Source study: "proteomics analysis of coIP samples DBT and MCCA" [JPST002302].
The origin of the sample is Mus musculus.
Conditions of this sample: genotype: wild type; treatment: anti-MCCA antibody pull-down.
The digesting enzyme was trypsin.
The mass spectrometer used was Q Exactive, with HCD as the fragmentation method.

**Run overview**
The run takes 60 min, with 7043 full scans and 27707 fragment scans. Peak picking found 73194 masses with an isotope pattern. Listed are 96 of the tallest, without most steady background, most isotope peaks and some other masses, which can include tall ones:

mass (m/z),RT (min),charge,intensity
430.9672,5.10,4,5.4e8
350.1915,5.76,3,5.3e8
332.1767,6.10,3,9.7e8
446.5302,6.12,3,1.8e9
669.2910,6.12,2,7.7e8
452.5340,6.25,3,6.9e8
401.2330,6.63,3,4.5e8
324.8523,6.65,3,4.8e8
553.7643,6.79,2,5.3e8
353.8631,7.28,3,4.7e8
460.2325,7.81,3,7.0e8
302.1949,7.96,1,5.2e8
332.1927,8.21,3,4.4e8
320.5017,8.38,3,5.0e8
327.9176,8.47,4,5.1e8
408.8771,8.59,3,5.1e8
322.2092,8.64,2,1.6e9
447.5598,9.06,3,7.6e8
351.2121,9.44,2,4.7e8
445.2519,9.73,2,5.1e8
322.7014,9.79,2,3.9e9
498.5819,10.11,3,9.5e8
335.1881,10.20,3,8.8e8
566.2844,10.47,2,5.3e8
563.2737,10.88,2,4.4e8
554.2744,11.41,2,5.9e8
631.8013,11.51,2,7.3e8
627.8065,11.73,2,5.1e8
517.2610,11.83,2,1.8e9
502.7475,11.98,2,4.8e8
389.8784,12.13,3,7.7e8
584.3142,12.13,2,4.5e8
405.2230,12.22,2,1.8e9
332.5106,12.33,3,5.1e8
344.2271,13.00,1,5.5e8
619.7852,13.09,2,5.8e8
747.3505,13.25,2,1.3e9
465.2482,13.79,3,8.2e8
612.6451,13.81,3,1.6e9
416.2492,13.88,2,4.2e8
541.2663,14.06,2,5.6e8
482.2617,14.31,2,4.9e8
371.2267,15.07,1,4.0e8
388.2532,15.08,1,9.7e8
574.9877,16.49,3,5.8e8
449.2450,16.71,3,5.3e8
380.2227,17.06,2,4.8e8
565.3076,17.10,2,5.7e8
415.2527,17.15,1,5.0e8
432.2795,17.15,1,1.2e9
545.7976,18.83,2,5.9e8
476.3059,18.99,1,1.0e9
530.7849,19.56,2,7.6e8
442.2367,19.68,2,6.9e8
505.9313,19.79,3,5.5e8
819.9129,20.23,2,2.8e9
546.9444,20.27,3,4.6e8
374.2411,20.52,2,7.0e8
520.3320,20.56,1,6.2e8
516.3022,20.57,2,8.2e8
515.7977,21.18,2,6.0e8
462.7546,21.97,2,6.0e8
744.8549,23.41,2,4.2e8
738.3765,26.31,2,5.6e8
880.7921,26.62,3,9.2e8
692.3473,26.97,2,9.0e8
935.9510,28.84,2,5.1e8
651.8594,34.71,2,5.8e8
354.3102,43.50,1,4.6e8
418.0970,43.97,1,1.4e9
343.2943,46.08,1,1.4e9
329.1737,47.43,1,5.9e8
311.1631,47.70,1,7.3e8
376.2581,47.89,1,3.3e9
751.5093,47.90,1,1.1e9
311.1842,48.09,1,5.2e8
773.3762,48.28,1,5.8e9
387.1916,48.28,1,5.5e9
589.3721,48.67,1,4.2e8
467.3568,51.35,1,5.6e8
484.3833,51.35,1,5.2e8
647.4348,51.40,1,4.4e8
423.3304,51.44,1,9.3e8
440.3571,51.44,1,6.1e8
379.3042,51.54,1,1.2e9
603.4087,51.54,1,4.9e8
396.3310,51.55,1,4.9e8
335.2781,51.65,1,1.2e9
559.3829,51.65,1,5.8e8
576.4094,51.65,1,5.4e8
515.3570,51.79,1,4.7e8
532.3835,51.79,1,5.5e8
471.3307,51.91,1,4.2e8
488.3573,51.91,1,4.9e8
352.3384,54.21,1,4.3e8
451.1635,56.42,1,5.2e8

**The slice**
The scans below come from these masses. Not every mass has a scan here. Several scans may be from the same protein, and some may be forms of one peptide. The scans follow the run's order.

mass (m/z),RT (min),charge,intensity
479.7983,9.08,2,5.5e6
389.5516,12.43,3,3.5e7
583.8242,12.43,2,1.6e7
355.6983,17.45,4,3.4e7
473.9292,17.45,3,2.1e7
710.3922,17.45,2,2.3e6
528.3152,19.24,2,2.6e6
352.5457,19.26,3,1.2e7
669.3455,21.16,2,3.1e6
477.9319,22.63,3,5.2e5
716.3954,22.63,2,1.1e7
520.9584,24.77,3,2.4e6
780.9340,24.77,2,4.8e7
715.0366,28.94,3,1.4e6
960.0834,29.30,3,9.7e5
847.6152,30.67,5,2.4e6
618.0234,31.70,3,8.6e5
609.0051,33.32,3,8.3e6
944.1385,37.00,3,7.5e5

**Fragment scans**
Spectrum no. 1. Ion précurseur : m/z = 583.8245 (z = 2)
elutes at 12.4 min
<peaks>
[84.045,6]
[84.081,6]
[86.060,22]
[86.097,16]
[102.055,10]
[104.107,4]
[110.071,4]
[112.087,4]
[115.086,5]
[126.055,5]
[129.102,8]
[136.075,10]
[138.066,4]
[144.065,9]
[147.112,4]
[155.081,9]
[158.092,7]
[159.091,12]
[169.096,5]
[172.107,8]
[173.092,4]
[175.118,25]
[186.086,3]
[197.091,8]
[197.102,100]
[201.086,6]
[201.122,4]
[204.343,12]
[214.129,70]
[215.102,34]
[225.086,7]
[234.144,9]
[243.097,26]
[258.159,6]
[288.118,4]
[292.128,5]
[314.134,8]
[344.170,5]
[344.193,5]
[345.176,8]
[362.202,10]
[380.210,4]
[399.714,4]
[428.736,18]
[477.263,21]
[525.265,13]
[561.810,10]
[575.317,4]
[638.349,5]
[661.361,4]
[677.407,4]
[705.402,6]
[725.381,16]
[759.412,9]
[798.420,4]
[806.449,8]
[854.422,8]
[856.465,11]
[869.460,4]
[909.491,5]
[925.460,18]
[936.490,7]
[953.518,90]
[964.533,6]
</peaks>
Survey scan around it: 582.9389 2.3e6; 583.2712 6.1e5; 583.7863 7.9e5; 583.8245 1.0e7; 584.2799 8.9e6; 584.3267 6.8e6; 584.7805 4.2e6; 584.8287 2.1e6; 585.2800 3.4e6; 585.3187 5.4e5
Match: GRPPPTVTWR - 0.99
Annotated peaks:
<peaks>
[84.045,6] n/a
[84.081,6] n/a
[86.060,22] n/a
[86.097,16] n/a
[102.055,10] n/a
[104.107,4] n/a
[110.071,4] n/a
[112.087,4] R-NH3 immonium
[115.086,5] n/a
[126.055,5] n/a
[129.102,8] n/a
[136.075,10] n/a
[138.066,4] n/a
[144.065,9] n/a
[147.112,4] n/a
[155.081,9] n/a
[158.092,7] y1-NH3
[159.091,12] W immonium
[169.096,5] n/a
[172.107,8] n/a
[173.092,4] n/a
[175.118,25] y1
[186.086,3] n/a
[197.091,8] n/a
[197.102,100] b2-NH3
[201.086,6] n/a
[201.122,4] TV internal
[204.343,12] n/a
[214.129,70] b2
[215.102,34] n/a
[225.086,7] n/a
[234.144,9] n/a
[243.097,26] n/a
[258.159,6] n/a
[288.118,4] n/a
[292.128,5] n/a
[314.134,8] n/a
[344.170,5] y2-NH3
[344.193,5] n/a
[345.176,8] n/a
[362.202,10] n/a
[380.210,4] y6++
[399.714,4] n/a
[428.736,18] y7++
[477.263,21] y8++
[525.265,13] n/a
[561.810,10] n/a
[575.317,4] n/a
[638.349,5] n/a
[661.361,4] n/a
[677.407,4] a7
[705.402,6] b7
[725.381,16] n/a
[759.412,9] y6
[798.420,4] n/a
[806.449,8] b8
[854.422,8] n/a
[856.465,11] y7
[869.460,4] n/a
[909.491,5] n/a
[925.460,18] n/a
[936.490,7] y8-NH3
[953.518,90] y8
[964.533,6] n/a
</peaks>

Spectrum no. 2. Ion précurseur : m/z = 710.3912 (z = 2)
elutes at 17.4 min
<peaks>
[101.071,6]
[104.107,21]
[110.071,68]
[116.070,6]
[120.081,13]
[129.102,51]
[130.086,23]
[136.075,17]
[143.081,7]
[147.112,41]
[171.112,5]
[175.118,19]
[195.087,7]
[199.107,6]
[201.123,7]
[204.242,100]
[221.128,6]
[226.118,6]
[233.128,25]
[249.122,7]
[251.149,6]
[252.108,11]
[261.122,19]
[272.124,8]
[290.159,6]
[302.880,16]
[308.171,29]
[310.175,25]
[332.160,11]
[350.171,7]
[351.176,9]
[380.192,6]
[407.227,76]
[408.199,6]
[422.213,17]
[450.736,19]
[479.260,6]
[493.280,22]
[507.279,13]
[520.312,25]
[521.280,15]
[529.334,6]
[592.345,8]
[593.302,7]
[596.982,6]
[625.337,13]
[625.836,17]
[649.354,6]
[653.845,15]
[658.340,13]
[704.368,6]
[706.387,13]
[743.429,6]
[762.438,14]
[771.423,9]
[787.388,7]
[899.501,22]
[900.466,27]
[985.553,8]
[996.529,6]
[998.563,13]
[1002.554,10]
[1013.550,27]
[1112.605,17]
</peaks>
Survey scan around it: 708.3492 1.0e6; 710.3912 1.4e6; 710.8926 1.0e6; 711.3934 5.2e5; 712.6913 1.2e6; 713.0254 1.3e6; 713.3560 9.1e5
Match: IGHNVHLELPYK - 0.99
Annotated peaks:
<peaks>
[101.071,6] n/a
[104.107,21] n/a
[110.071,68] H immonium
[116.070,6] n/a
[120.081,13] n/a
[129.102,51] y1-H2O
[130.086,23] y1-NH3
[136.075,17] Y immonium
[143.081,7] n/a
[147.112,41] y1
[171.112,5] b2
[175.118,19] n/a
[195.087,7] GH internal
[199.107,6] n/a
[201.123,7] n/a
[204.242,100] n/a
[221.128,6] n/a
[226.118,6] n/a
[233.128,25] PY-CO internal
[249.122,7] n/a
[251.149,6] HL internal
[252.108,11] HN internal
[261.122,19] PY internal
[272.124,8] n/a
[290.159,6] b3-H2O
[302.880,16] n/a
[308.171,29] b3
[310.175,25] y2
[332.160,11] n/a
[350.171,7] n/a
[351.176,9] HNV internal
[380.192,6] HLE internal
[407.227,76] y3
[408.199,6] GHNV internal
[422.213,17] b4
[450.736,19] b8++
[479.260,6] VHLE internal
[493.280,22] n/a
[507.279,13] b9++
[520.312,25] y4
[521.280,15] b5
[529.334,6] n/a
[592.345,8] n/a
[593.302,7] n/a
[596.982,6] n/a
[625.337,13] y10++
[625.836,17] y10++ 13C
[649.354,6] y5
[653.845,15] y11++
[658.340,13] b6
[704.368,6] n/a
[706.387,13] n/a
[743.429,6] a7
[762.438,14] y6
[771.423,9] b7
[787.388,7] n/a
[899.501,22] y7
[900.466,27] b8
[985.553,8] a9
[996.529,6] b9-NH3
[998.563,13] y8
[1002.554,10] n/a
[1013.550,27] b9
[1112.605,17] y9
</peaks>

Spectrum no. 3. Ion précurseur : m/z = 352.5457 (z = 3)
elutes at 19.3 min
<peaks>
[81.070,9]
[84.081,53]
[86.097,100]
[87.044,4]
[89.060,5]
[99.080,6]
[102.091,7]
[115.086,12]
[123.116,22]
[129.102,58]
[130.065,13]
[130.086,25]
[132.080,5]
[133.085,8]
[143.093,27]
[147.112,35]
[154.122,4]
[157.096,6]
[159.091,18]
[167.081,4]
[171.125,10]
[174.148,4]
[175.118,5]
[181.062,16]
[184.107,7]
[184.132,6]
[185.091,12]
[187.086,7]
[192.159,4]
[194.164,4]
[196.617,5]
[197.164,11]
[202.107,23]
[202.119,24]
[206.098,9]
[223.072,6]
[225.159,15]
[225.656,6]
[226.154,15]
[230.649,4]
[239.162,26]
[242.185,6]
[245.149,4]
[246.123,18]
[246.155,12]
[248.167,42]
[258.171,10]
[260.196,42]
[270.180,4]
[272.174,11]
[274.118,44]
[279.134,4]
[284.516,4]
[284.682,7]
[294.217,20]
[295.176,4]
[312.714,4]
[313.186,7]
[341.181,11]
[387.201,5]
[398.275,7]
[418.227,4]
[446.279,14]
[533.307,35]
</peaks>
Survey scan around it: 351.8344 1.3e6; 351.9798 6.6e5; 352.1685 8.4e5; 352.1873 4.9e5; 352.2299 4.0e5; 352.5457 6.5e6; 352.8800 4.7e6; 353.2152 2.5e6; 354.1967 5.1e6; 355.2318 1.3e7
Match: PKPSISWLK - 0.98
Annotated peaks:
<peaks>
[81.070,9] n/a
[84.081,53] K-NH3 immonium
[86.097,100] L/I immonium
[87.044,4] n/a
[89.060,5] n/a
[99.080,6] n/a
[102.091,7] n/a
[115.086,12] n/a
[123.116,22] n/a
[129.102,58] y1-H2O
[130.065,13] n/a
[130.086,25] y1-NH3
[132.080,5] n/a
[133.085,8] n/a
[143.093,27] n/a
[147.112,35] y1
[154.122,4] n/a
[157.096,6] n/a
[159.091,18] W immonium
[167.081,4] n/a
[171.125,10] n/a
[174.148,4] n/a
[175.118,5] n/a
[181.062,16] n/a
[184.107,7] n/a
[184.132,6] n/a
[185.091,12] n/a
[187.086,7] n/a
[192.159,4] n/a
[194.164,4] n/a
[196.617,5] b4-H2O++
[197.164,11] n/a
[202.107,23] n/a
[202.119,24] n/a
[206.098,9] n/a
[223.072,6] n/a
[225.159,15] n/a
[225.656,6] n/a
[226.154,15] b2
[230.649,4] n/a
[239.162,26] n/a
[242.185,6] y2-H2O
[245.149,4] n/a
[246.123,18] n/a
[246.155,12] n/a
[248.167,42] n/a
[258.171,10] n/a
[260.196,42] y2
[270.180,4] n/a
[272.174,11] n/a
[274.118,44] n/a
[279.134,4] n/a
[284.516,4] n/a
[284.682,7] n/a
[294.217,20] n/a
[295.176,4] KPS-H2O internal
[312.714,4] n/a
[313.186,7] KPS internal
[341.181,11] n/a
[387.201,5] ISW internal
[398.275,7] n/a
[418.227,4] n/a
[446.279,14] y3
[533.307,35] y4
</peaks>

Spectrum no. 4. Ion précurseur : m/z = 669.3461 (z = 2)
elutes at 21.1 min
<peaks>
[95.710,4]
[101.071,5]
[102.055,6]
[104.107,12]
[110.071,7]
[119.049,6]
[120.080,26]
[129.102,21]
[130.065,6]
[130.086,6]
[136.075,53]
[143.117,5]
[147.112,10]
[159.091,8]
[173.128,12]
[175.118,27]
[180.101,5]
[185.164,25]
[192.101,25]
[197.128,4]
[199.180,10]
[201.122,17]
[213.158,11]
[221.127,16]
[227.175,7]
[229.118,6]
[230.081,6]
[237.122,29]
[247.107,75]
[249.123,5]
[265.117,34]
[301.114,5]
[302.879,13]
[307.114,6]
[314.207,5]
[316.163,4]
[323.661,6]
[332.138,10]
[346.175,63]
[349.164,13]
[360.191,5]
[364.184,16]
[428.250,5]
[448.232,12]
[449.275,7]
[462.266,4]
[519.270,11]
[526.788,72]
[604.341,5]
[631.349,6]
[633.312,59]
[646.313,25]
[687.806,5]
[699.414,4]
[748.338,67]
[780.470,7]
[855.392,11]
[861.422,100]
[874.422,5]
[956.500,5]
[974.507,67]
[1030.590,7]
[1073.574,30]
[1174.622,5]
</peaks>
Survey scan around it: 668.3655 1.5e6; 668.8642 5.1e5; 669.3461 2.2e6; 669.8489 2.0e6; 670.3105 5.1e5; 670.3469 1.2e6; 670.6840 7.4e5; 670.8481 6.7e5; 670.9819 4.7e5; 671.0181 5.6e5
Match: YTVILDNAVC(pam)R - 0.90
Annotated peaks:
<peaks>
[95.710,4] n/a
[101.071,5] n/a
[102.055,6] n/a
[104.107,12] n/a
[110.071,7] n/a
[119.049,6] n/a
[120.080,26] n/a
[129.102,21] n/a
[130.065,6] n/a
[130.086,6] n/a
[136.075,53] Y immonium
[143.117,5] n/a
[147.112,10] n/a
[159.091,8] n/a
[173.128,12] TV-CO internal
[175.118,27] y1
[180.101,5] n/a
[185.164,25] VI-CO internal
[192.101,25] n/a
[197.128,4] n/a
[199.180,10] IL-CO internal
[201.122,17] TV internal
[213.158,11] VI internal
[221.127,16] n/a
[227.175,7] IL internal
[229.118,6] LD internal
[230.081,6] n/a
[237.122,29] a2
[247.107,75] b2-H2O
[249.123,5] n/a
[265.117,34] b2
[301.114,5] DNA internal
[302.879,13] n/a
[307.114,6] n/a
[314.207,5] TVI internal
[316.163,4] n/a
[323.661,6] n/a
[332.138,10] y2-NH3
[346.175,63] b3-H2O
[349.164,13] y2
[360.191,5] n/a
[364.184,16] b3
[428.250,5] n/a
[448.232,12] y3
[449.275,7] n/a
[462.266,4] n/a
[519.270,11] y4
[526.788,72] n/a
[604.341,5] n/a
[631.349,6] n/a
[633.312,59] y5
[646.313,25] n/a
[687.806,5] n/a
[699.414,4] n/a
[748.338,67] y6
[780.470,7] n/a
[855.392,11] n/a
[861.422,100] y7
[874.422,5] n/a
[956.500,5] y8-H2O
[974.507,67] y8
[1030.590,7] n/a
[1073.574,30] y9
[1174.622,5] y10
</peaks>

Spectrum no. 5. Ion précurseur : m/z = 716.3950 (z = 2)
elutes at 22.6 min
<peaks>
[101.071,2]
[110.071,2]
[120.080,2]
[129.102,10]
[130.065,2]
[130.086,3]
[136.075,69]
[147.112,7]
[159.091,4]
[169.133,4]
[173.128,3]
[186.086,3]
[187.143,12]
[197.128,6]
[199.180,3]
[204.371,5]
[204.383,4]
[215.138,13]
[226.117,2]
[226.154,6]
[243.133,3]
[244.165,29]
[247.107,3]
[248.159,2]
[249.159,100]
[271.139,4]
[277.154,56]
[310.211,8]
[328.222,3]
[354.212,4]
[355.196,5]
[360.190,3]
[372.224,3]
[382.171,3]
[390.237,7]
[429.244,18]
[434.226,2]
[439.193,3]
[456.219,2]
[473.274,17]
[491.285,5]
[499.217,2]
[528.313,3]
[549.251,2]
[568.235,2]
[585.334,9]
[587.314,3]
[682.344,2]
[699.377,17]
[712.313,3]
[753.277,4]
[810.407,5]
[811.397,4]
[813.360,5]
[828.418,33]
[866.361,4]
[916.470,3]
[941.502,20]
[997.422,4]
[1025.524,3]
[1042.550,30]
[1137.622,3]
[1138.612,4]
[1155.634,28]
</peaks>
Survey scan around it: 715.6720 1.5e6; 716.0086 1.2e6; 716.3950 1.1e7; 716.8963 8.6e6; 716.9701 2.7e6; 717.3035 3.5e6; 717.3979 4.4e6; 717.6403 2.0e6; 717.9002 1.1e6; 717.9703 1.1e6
Match: YILTIENGVGQPK - 0.99
Annotated peaks:
<peaks>
[101.071,2] Q immonium
[110.071,2] n/a
[120.080,2] n/a
[129.102,10] y1-H2O
[130.065,2] n/a
[130.086,3] y1-NH3
[136.075,69] Y immonium
[147.112,7] y1
[159.091,4] n/a
[169.133,4] n/a
[173.128,3] n/a
[186.086,3] GQ internal
[187.143,12] LT-CO internal
[197.128,6] LT-H2O internal
[199.180,3] n/a
[204.371,5] n/a
[204.383,4] n/a
[215.138,13] LT internal
[226.117,2] QP internal
[226.154,6] y2-H2O
[243.133,3] IE internal
[244.165,29] y2
[247.107,3] n/a
[248.159,2] n/a
[249.159,100] a2
[271.139,4] NGV internal
[277.154,56] b2
[310.211,8] ILT-H2O internal
[328.222,3] ILT internal
[354.212,4] y3-H2O
[355.196,5] y3-NH3
[360.190,3] n/a
[372.224,3] y3
[382.171,3] n/a
[390.237,7] b3
[429.244,18] y4
[434.226,2] n/a
[439.193,3] n/a
[456.219,2] n/a
[473.274,17] b4-H2O
[491.285,5] b4
[499.217,2] n/a
[528.313,3] y5
[549.251,2] n/a
[568.235,2] n/a
[585.334,9] y6
[587.314,3] n/a
[682.344,2] y7-NH3
[699.377,17] y7
[712.313,3] n/a
[753.277,4] n/a
[810.407,5] y8-H2O
[811.397,4] y8-NH3
[813.360,5] n/a
[828.418,33] y8
[866.361,4] n/a
[916.470,3] n/a
[941.502,20] y9
[997.422,4] n/a
[1025.524,3] y10-NH3
[1042.550,30] y10
[1137.622,3] y11-H2O
[1138.612,4] y11-NH3
[1155.634,28] y11
</peaks>

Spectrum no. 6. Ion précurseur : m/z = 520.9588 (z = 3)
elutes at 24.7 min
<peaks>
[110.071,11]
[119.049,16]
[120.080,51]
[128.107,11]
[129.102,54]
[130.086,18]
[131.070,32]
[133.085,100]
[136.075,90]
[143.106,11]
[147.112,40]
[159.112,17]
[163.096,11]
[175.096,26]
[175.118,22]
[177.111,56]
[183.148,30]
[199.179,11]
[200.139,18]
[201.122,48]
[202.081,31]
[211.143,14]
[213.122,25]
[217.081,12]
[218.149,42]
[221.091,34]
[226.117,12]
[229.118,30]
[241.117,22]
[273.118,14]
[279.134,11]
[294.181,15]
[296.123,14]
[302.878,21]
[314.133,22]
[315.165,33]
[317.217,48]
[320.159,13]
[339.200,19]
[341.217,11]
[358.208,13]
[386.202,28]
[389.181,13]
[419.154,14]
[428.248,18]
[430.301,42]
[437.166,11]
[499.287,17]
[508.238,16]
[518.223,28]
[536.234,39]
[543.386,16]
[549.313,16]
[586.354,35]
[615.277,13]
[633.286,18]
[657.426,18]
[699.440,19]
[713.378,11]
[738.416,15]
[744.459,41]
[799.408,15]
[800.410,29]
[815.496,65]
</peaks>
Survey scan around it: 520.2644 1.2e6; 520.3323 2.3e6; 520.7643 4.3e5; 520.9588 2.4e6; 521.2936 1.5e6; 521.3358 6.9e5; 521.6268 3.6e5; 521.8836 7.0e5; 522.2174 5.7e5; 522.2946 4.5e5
Match: YGVSEPLASNIIVAK - 0.99
Annotated peaks:
<peaks>
[110.071,11] n/a
[119.049,16] n/a
[120.080,51] n/a
[128.107,11] n/a
[129.102,54] y1-H2O
[130.086,18] y1-NH3
[131.070,32] n/a
[133.085,100] n/a
[136.075,90] Y immonium
[143.106,11] n/a
[147.112,40] y1
[159.112,17] y3++
[163.096,11] n/a
[175.096,26] n/a
[175.118,22] n/a
[177.111,56] n/a
[183.148,30] n/a
[199.179,11] n/a
[200.139,18] y2-H2O
[201.122,48] y2-NH3
[202.081,31] n/a
[211.143,14] n/a
[213.122,25] n/a
[217.081,12] n/a
[218.149,42] y2
[221.091,34] b2
[226.117,12] n/a
[229.118,30] n/a
[241.117,22] n/a
[273.118,14] ASN internal
[279.134,11] n/a
[294.181,15] n/a
[296.123,14] SEP-H2O internal
[302.878,21] n/a
[314.133,22] SEP internal
[315.165,33] SNI internal
[317.217,48] y3
[320.159,13] b3
[339.200,19] n/a
[341.217,11] NII internal
[358.208,13] n/a
[386.202,28] LASN internal
[389.181,13] b4-H2O
[419.154,14] n/a
[428.248,18] SNII internal
[430.301,42] y4
[437.166,11] n/a
[499.287,17] n/a
[508.238,16] a5
[518.223,28] b5-H2O
[536.234,39] b5
[543.386,16] y5
[549.313,16] n/a
[586.354,35] n/a
[615.277,13] b6-H2O
[633.286,18] b6
[657.426,18] y6
[699.440,19] n/a
[713.378,11] n/a
[738.416,15] n/a
[744.459,41] y7
[799.408,15] n/a
[800.410,29] n/a
[815.496,65] y8
</peaks>

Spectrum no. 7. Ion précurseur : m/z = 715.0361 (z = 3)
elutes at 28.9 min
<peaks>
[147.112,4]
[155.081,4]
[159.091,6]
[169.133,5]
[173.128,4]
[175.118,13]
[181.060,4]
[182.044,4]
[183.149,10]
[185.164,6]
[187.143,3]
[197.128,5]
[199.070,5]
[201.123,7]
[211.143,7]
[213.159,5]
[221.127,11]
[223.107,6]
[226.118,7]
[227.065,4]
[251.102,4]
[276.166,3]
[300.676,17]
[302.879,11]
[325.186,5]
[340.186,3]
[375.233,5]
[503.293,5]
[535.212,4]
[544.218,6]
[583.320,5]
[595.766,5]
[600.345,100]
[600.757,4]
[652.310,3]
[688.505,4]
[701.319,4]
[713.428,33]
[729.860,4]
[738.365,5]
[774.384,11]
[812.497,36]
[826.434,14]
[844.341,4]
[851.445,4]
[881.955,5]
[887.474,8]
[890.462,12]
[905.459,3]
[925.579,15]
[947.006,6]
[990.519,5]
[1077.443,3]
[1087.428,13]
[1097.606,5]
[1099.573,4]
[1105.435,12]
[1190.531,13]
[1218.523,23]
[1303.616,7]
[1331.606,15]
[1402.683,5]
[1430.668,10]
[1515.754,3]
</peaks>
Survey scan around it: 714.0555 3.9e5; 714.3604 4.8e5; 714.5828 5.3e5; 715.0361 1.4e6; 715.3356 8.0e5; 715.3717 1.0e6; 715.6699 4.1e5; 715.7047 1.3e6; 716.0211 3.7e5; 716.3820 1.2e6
Match: YSIQNTDSSSLLVIPQVTR with a sodium ion in place of a proton (+21.982 Da); the site is not settled - 0.90
Annotated peaks:
<peaks>
[147.112,4] n/a
[155.081,4] n/a
[159.091,6] n/a
[169.133,5] n/a
[173.128,4] SI-CO internal
[175.118,13] y1
[181.060,4] n/a
[182.044,4] n/a
[183.149,10] IP-CO internal
[185.164,6] LV-CO internal
[187.143,3] n/a
[197.128,5] n/a
[199.070,5] n/a
[201.123,7] SI internal
[211.143,7] IP internal
[213.159,5] LV internal
[221.127,11] n/a
[223.107,6] a2
[226.118,7] PQ internal
[227.065,4] n/a
[251.102,4] b2
[276.166,3] y2
[300.676,17] y5++
[302.879,11] n/a
[325.186,5] PQV internal
[340.186,3] n/a
[375.233,5] y3
[503.293,5] y4
[535.212,4] n/a
[544.218,6] n/a
[583.320,5] y5-NH3
[595.766,5] n/a
[600.345,100] y5
[600.757,4] n/a
[652.310,3] n/a
[688.505,4] n/a
[701.319,4] n/a
[713.428,33] y6
[729.860,4] n/a
[738.365,5] n/a
[774.384,11] n/a
[812.497,36] y7
[826.434,14] y15++
[844.341,4] b7
[851.445,4] n/a
[881.955,5] y16-NH3++
[887.474,8] n/a
[890.462,12] y16++
[905.459,3] n/a
[925.579,15] y8
[947.006,6] y17++
[990.519,5] y18++
[1077.443,3] a10
[1087.428,13] b10-H2O
[1097.606,5] n/a
[1099.573,4] n/a
[1105.435,12] b10
[1190.531,13] a11
[1218.523,23] b11
[1303.616,7] a12
[1331.606,15] b12
[1402.683,5] a13
[1430.668,10] b13
[1515.754,3] n/a
</peaks>

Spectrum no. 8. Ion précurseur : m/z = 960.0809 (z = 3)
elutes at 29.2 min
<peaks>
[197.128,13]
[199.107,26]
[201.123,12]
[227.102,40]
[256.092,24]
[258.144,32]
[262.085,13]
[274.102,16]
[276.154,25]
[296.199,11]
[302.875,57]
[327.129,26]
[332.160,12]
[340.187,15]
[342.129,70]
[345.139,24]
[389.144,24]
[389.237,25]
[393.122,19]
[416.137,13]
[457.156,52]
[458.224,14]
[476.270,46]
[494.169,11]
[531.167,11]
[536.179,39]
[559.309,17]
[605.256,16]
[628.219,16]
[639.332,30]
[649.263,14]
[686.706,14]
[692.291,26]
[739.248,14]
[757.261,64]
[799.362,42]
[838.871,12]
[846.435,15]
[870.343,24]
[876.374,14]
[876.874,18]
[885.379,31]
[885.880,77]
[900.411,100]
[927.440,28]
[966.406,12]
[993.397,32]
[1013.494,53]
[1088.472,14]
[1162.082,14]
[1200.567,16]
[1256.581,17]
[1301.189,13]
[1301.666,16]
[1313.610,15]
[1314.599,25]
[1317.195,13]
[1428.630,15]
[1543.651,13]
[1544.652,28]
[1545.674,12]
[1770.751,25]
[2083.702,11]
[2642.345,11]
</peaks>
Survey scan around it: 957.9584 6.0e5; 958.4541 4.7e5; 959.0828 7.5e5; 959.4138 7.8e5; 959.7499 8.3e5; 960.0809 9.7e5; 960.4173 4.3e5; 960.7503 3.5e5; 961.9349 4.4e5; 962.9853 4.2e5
Match: ADSAIM(ox)SWDIPEDDGGGEITC(cam)YSIEK at M+3 - 0.99
Annotated peaks:
<peaks>
[197.128,13] n/a
[199.107,26] PE-CO internal
[201.123,12] SI internal
[227.102,40] PE internal
[256.092,24] b3-H2O
[258.144,32] y2-H2O
[262.085,13] TC(cam) internal
[274.102,16] b3
[276.154,25] y2
[296.199,11] n/a
[302.875,57] n/a
[327.129,26] b4-H2O
[332.160,12] n/a
[340.187,15] IPE internal
[342.129,70] PED internal
[345.139,24] b4
[389.144,24] SWD internal
[389.237,25] y3
[393.122,19] n/a
[416.137,13] n/a
[457.156,52] PEDD internal
[458.224,14] b5
[476.270,46] y4
[494.169,11] n/a
[531.167,11] n/a
[536.179,39] M(ox)SWD internal
[559.309,17] n/a
[605.256,16] b6
[628.219,16] n/a
[639.332,30] y5
[649.263,14] n/a
[686.706,14] n/a
[692.291,26] b7
[739.248,14] n/a
[757.261,64] n/a
[799.362,42] y6
[838.871,12] n/a
[846.435,15] n/a
[870.343,24] n/a
[876.374,14] y16-H2O++
[876.874,18] y16-NH3++
[885.379,31] y16++
[885.880,77] y16++ 13C
[900.411,100] y7
[927.440,28] n/a
[966.406,12] n/a
[993.397,32] b9
[1013.494,53] y8
[1088.472,14] b10-H2O
[1162.082,14] n/a
[1200.567,16] n/a
[1256.581,17] y11
[1301.189,13] n/a
[1301.666,16] n/a
[1313.610,15] y12
[1314.599,25] n/a
[1317.195,13] n/a
[1428.630,15] y13
[1543.651,13] y14
[1544.652,28] y14 13C
[1545.674,12] n/a
[1770.751,25] n/a
[2083.702,11] n/a
[2642.345,11] n/a
</peaks>

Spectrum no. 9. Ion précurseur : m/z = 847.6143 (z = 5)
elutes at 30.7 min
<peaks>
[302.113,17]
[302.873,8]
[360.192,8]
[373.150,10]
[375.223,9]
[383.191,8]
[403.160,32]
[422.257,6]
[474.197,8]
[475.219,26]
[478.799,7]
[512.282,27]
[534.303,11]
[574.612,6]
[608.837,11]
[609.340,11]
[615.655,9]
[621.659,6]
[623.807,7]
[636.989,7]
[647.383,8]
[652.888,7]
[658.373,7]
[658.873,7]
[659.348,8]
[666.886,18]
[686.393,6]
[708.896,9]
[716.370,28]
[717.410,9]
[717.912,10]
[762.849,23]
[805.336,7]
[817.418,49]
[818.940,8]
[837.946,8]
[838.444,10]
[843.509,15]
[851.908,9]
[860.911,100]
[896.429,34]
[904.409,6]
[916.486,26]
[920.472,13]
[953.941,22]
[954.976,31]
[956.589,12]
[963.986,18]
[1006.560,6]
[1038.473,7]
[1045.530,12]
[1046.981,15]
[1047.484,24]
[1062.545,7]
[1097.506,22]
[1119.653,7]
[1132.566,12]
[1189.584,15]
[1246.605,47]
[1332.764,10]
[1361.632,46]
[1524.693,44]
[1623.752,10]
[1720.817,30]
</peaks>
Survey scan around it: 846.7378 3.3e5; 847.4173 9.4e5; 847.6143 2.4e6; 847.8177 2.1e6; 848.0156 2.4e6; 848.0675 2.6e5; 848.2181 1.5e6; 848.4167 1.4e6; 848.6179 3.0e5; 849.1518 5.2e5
Match: IPGPPGKPVIYNVTSDGM(ox)SLTWDAPVYDGGSEVTGFHVEK at M+1 - 0.99
Annotated peaks:
<peaks>
[302.113,17] WD internal
[302.873,8] n/a
[360.192,8] PVY internal
[373.150,10] WDA internal
[375.223,9] y3
[383.191,8] DAPV internal
[403.160,32] TWD internal
[422.257,6] b9++
[474.197,8] TWDA internal
[475.219,26] PVYD internal
[478.799,7] b10++
[512.282,27] y4
[534.303,11] PGPPGK internal
[574.612,6] n/a
[608.837,11] b12-NH3++
[609.340,11] b12-NH3++ 13C
[615.655,9] n/a
[621.659,6] n/a
[623.807,7] y12++
[636.989,7] n/a
[647.383,8] b7
[652.888,7] n/a
[658.373,7] b13-NH3++
[658.873,7] b13-NH3++ 13C
[659.348,8] y5
[666.886,18] b13++
[686.393,6] n/a
[708.896,9] b14-NH3++
[716.370,28] y6
[717.410,9] b14++
[717.912,10] b14++ 13C
[762.849,23] y14++
[805.336,7] n/a
[817.418,49] y7
[818.940,8] n/a
[837.946,8] b17-H2O++
[838.444,10] b17-NH3++
[843.509,15] b9
[851.908,9] y16-H2O++
[860.911,100] y16++
[896.429,34] y17++
[904.409,6] n/a
[916.486,26] y8
[920.472,13] b18++
[953.941,22] y18++
[954.976,31] b19-H2O++
[956.589,12] b10
[963.986,18] b19++
[1006.560,6] n/a
[1038.473,7] y19-NH3++
[1045.530,12] y9
[1046.981,15] y19++
[1047.484,24] y19++ 13C
[1062.545,7] b21-NH3++
[1097.506,22] y20++
[1119.653,7] b11
[1132.566,12] y10
[1189.584,15] y11
[1246.605,47] y12
[1332.764,10] b13
[1361.632,46] y13
[1524.693,44] y14
[1623.752,10] y15
[1720.817,30] y16
</peaks>

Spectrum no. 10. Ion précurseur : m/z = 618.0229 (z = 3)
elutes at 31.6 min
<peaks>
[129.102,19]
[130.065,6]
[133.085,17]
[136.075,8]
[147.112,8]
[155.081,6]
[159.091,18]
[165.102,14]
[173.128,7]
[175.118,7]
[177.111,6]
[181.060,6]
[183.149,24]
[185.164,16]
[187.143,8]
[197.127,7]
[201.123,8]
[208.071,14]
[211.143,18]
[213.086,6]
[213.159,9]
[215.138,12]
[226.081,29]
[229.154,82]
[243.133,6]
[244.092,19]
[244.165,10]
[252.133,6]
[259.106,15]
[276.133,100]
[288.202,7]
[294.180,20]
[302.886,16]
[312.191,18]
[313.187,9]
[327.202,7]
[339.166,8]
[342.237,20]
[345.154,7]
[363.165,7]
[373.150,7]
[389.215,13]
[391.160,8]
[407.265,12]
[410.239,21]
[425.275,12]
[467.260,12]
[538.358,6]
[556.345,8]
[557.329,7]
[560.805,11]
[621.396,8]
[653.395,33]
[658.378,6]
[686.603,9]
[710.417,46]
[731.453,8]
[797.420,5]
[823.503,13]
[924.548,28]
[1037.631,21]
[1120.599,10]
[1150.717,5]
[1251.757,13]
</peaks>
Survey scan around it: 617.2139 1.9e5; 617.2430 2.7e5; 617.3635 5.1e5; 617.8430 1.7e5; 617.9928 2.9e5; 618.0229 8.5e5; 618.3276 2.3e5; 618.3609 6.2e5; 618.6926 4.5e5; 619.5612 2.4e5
Match: (ac)-NSFPITIITLGPPSKPK - 0.85
Annotated peaks:
<peaks>
[129.102,19] y1-H2O
[130.065,6] n/a
[133.085,17] n/a
[136.075,8] n/a
[147.112,8] y1
[155.081,6] n/a
[159.091,18] n/a
[165.102,14] n/a
[173.128,7] n/a
[175.118,7] n/a
[177.111,6] n/a
[181.060,6] n/a
[183.149,24] n/a
[185.164,16] n/a
[187.143,8] n/a
[197.127,7] n/a
[201.123,8] n/a
[208.071,14] n/a
[211.143,18] n/a
[213.086,6] n/a
[213.159,9] n/a
[215.138,12] n/a
[226.081,29] b2-H2O
[229.154,82] n/a
[243.133,6] n/a
[244.092,19] b2
[244.165,10] y2
[252.133,6] GPP internal
[259.106,15] n/a
[276.133,100] n/a
[288.202,7] n/a
[294.180,20] PIT-H2O internal
[302.886,16] n/a
[312.191,18] PIT internal
[313.187,9] PSK internal
[327.202,7] y6++
[339.166,8] GPPS internal
[342.237,20] n/a
[345.154,7] n/a
[363.165,7] a3
[373.150,7] b3-H2O
[389.215,13] n/a
[391.160,8] b3
[407.265,12] n/a
[410.239,21] PPSK internal
[425.275,12] PITI internal
[467.260,12] n/a
[538.358,6] PITII internal
[556.345,8] y5
[557.329,7] n/a
[560.805,11] n/a
[621.396,8] n/a
[653.395,33] y6
[658.378,6] n/a
[686.603,9] n/a
[710.417,46] y7
[731.453,8] y14++
[797.420,5] b7-H2O
[823.503,13] y8
[924.548,28] y9
[1037.631,21] y10
[1120.599,10] n/a
[1150.717,5] y11
[1251.757,13] y12
</peaks>

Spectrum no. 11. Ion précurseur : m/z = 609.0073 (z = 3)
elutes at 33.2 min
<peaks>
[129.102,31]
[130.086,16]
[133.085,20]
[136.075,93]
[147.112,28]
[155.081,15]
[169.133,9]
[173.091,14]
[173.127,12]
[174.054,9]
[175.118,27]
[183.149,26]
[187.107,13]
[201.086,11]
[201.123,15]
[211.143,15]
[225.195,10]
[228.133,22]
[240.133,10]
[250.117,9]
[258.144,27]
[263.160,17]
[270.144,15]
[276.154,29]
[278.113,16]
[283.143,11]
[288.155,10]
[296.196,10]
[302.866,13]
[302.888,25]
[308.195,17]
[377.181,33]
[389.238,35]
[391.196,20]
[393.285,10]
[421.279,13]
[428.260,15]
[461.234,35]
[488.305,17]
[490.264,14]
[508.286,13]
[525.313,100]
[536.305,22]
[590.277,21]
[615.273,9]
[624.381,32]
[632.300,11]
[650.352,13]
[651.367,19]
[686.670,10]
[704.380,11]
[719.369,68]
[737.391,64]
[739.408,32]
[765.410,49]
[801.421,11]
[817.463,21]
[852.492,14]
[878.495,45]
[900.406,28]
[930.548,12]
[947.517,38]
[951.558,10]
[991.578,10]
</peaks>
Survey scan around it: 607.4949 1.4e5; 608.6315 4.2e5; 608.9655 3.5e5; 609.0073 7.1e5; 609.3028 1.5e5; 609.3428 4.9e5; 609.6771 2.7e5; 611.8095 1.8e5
Match: PPLIDGGSPIINYVIEK - 0.99
Annotated peaks:
<peaks>
[129.102,31] y1-H2O
[130.086,16] y1-NH3
[133.085,20] n/a
[136.075,93] Y immonium
[147.112,28] y1
[155.081,15] n/a
[169.133,9] n/a
[173.091,14] n/a
[173.127,12] n/a
[174.054,9] n/a
[175.118,27] n/a
[183.149,26] PL-CO internal
[187.107,13] n/a
[201.086,11] n/a
[201.123,15] n/a
[211.143,15] PL internal
[225.195,10] n/a
[228.133,22] IN internal
[240.133,10] n/a
[250.117,9] NY-CO internal
[258.144,27] y2-H2O
[263.160,17] n/a
[270.144,15] n/a
[276.154,29] y2
[278.113,16] NY internal
[283.143,11] n/a
[288.155,10] n/a
[296.196,10] n/a
[302.866,13] n/a
[302.888,25] n/a
[308.195,17] b3
[377.181,33] NYV internal
[389.238,35] y3
[391.196,20] INY internal
[393.285,10] a4
[421.279,13] b4
[428.260,15] n/a
[461.234,35] n/a
[488.305,17] y4
[490.264,14] INYV internal
[508.286,13] n/a
[525.313,100] n/a
[536.305,22] b5
[590.277,21] n/a
[615.273,9] n/a
[624.381,32] n/a
[632.300,11] n/a
[650.352,13] b7
[651.367,19] y5
[686.670,10] n/a
[704.380,11] n/a
[719.369,68] b8-H2O
[737.391,64] n/a
[739.408,32] n/a
[765.410,49] y6
[801.421,11] n/a
[817.463,21] n/a
[852.492,14] n/a
[878.495,45] y7
[900.406,28] n/a
[930.548,12] n/a
[947.517,38] b10
[951.558,10] n/a
[991.578,10] y8
</peaks>

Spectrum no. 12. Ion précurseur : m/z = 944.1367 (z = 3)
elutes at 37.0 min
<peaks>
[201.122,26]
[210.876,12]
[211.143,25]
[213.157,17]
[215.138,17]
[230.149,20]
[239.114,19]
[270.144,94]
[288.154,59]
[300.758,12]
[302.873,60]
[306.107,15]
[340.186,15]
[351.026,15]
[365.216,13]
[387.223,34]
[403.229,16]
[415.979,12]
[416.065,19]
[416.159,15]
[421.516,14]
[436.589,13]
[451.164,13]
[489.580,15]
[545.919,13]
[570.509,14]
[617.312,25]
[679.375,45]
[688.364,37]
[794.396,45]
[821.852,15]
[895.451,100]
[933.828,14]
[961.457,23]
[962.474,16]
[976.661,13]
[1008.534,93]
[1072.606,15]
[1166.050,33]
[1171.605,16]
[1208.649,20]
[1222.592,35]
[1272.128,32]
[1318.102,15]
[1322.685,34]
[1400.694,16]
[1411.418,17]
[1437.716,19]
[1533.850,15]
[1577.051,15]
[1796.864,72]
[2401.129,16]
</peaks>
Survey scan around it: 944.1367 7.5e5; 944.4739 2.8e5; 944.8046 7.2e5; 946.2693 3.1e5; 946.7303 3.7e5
Match: TSVVLSW(diox)TKPDFDGGSIITDYLVER - 0.85
Annotated peaks:
<peaks>
[201.122,26] LS internal
[210.876,12] n/a
[211.143,25] n/a
[213.157,17] VL internal
[215.138,17] IT internal
[230.149,20] TK internal
[239.114,19] n/a
[270.144,94] b3-H2O
[288.154,59] b3
[300.758,12] n/a
[302.873,60] n/a
[306.107,15] SW(diox) internal
[340.186,15] y5++
[351.026,15] n/a
[365.216,13] n/a
[387.223,34] b4
[403.229,16] y3
[415.979,12] n/a
[416.065,19] n/a
[416.159,15] n/a
[421.516,14] n/a
[436.589,13] n/a
[451.164,13] n/a
[489.580,15] n/a
[545.919,13] n/a
[570.509,14] n/a
[617.312,25] n/a
[679.375,45] y5
[688.364,37] n/a
[794.396,45] y6
[821.852,15] n/a
[895.451,100] y7
[933.828,14] n/a
[961.457,23] n/a
[962.474,16] n/a
[976.661,13] n/a
[1008.534,93] y8
[1072.606,15] n/a
[1166.050,33] y20++
[1171.605,16] n/a
[1208.649,20] y10
[1222.592,35] y21++
[1272.128,32] y22++
[1318.102,15] n/a
[1322.685,34] y12
[1400.694,16] n/a
[1411.418,17] n/a
[1437.716,19] y13
[1533.850,15] n/a
[1577.051,15] n/a
[1796.864,72] y16
[2401.129,16] n/a
</peaks>

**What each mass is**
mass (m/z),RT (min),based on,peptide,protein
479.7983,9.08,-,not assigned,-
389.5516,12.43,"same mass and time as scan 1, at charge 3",GRPPPTVTWR,Ttn
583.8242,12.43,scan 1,GRPPPTVTWR,Ttn
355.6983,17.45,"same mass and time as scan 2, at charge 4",IGHNVHLELPYK,Ttn
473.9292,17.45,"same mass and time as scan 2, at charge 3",IGHNVHLELPYK,Ttn
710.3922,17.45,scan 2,IGHNVHLELPYK,Ttn
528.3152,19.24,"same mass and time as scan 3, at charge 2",PKPSISWLK,Ttn
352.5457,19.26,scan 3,PKPSISWLK,Ttn
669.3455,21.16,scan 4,YTVILDNAVC(pam)R,Ttn
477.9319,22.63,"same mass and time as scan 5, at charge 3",YILTIENGVGQPK,Ttn
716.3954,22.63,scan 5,YILTIENGVGQPK,Ttn
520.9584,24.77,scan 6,YGVSEPLASNIIVAK,Ttn
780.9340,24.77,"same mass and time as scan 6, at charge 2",YGVSEPLASNIIVAK,Ttn
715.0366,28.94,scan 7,"YSIQNTDSSSLLVIPQVTR, carrying a sodium ion in place of a proton (+21.982 Da) at an undetermined site",Ttn
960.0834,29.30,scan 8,ADSAIM(ox)SWDIPEDDGGGEITC(cam)YSIEK at M+3,Ttn
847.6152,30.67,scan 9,IPGPPGKPVIYNVTSDGM(ox)SLTWDAPVYDGGSEVTGFHVEK at M+1,Ttn
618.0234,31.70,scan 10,(ac)-NSFPITIITLGPPSKPK,Ttn
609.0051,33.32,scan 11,PPLIDGGSPIINYVIEK,Ttn
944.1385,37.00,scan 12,TSVVLSW(diox)TKPDFDGGSIITDYLVER,Ttn

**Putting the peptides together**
- Scans 1, 2, 3, 4, 5, 6, 7, 8, 9, 10, 11 and 12: 12 peptides of Titin (Ttn, A2ASS6). These scans cover residues 29086-29095, 29107-29125, 29131-29143, 29177-29193, 29266-29290, 29366-29377, 29380-29388, 29423-29450, 29460-29485, 29526-29540 and 29545-29584 of its 35213 residues.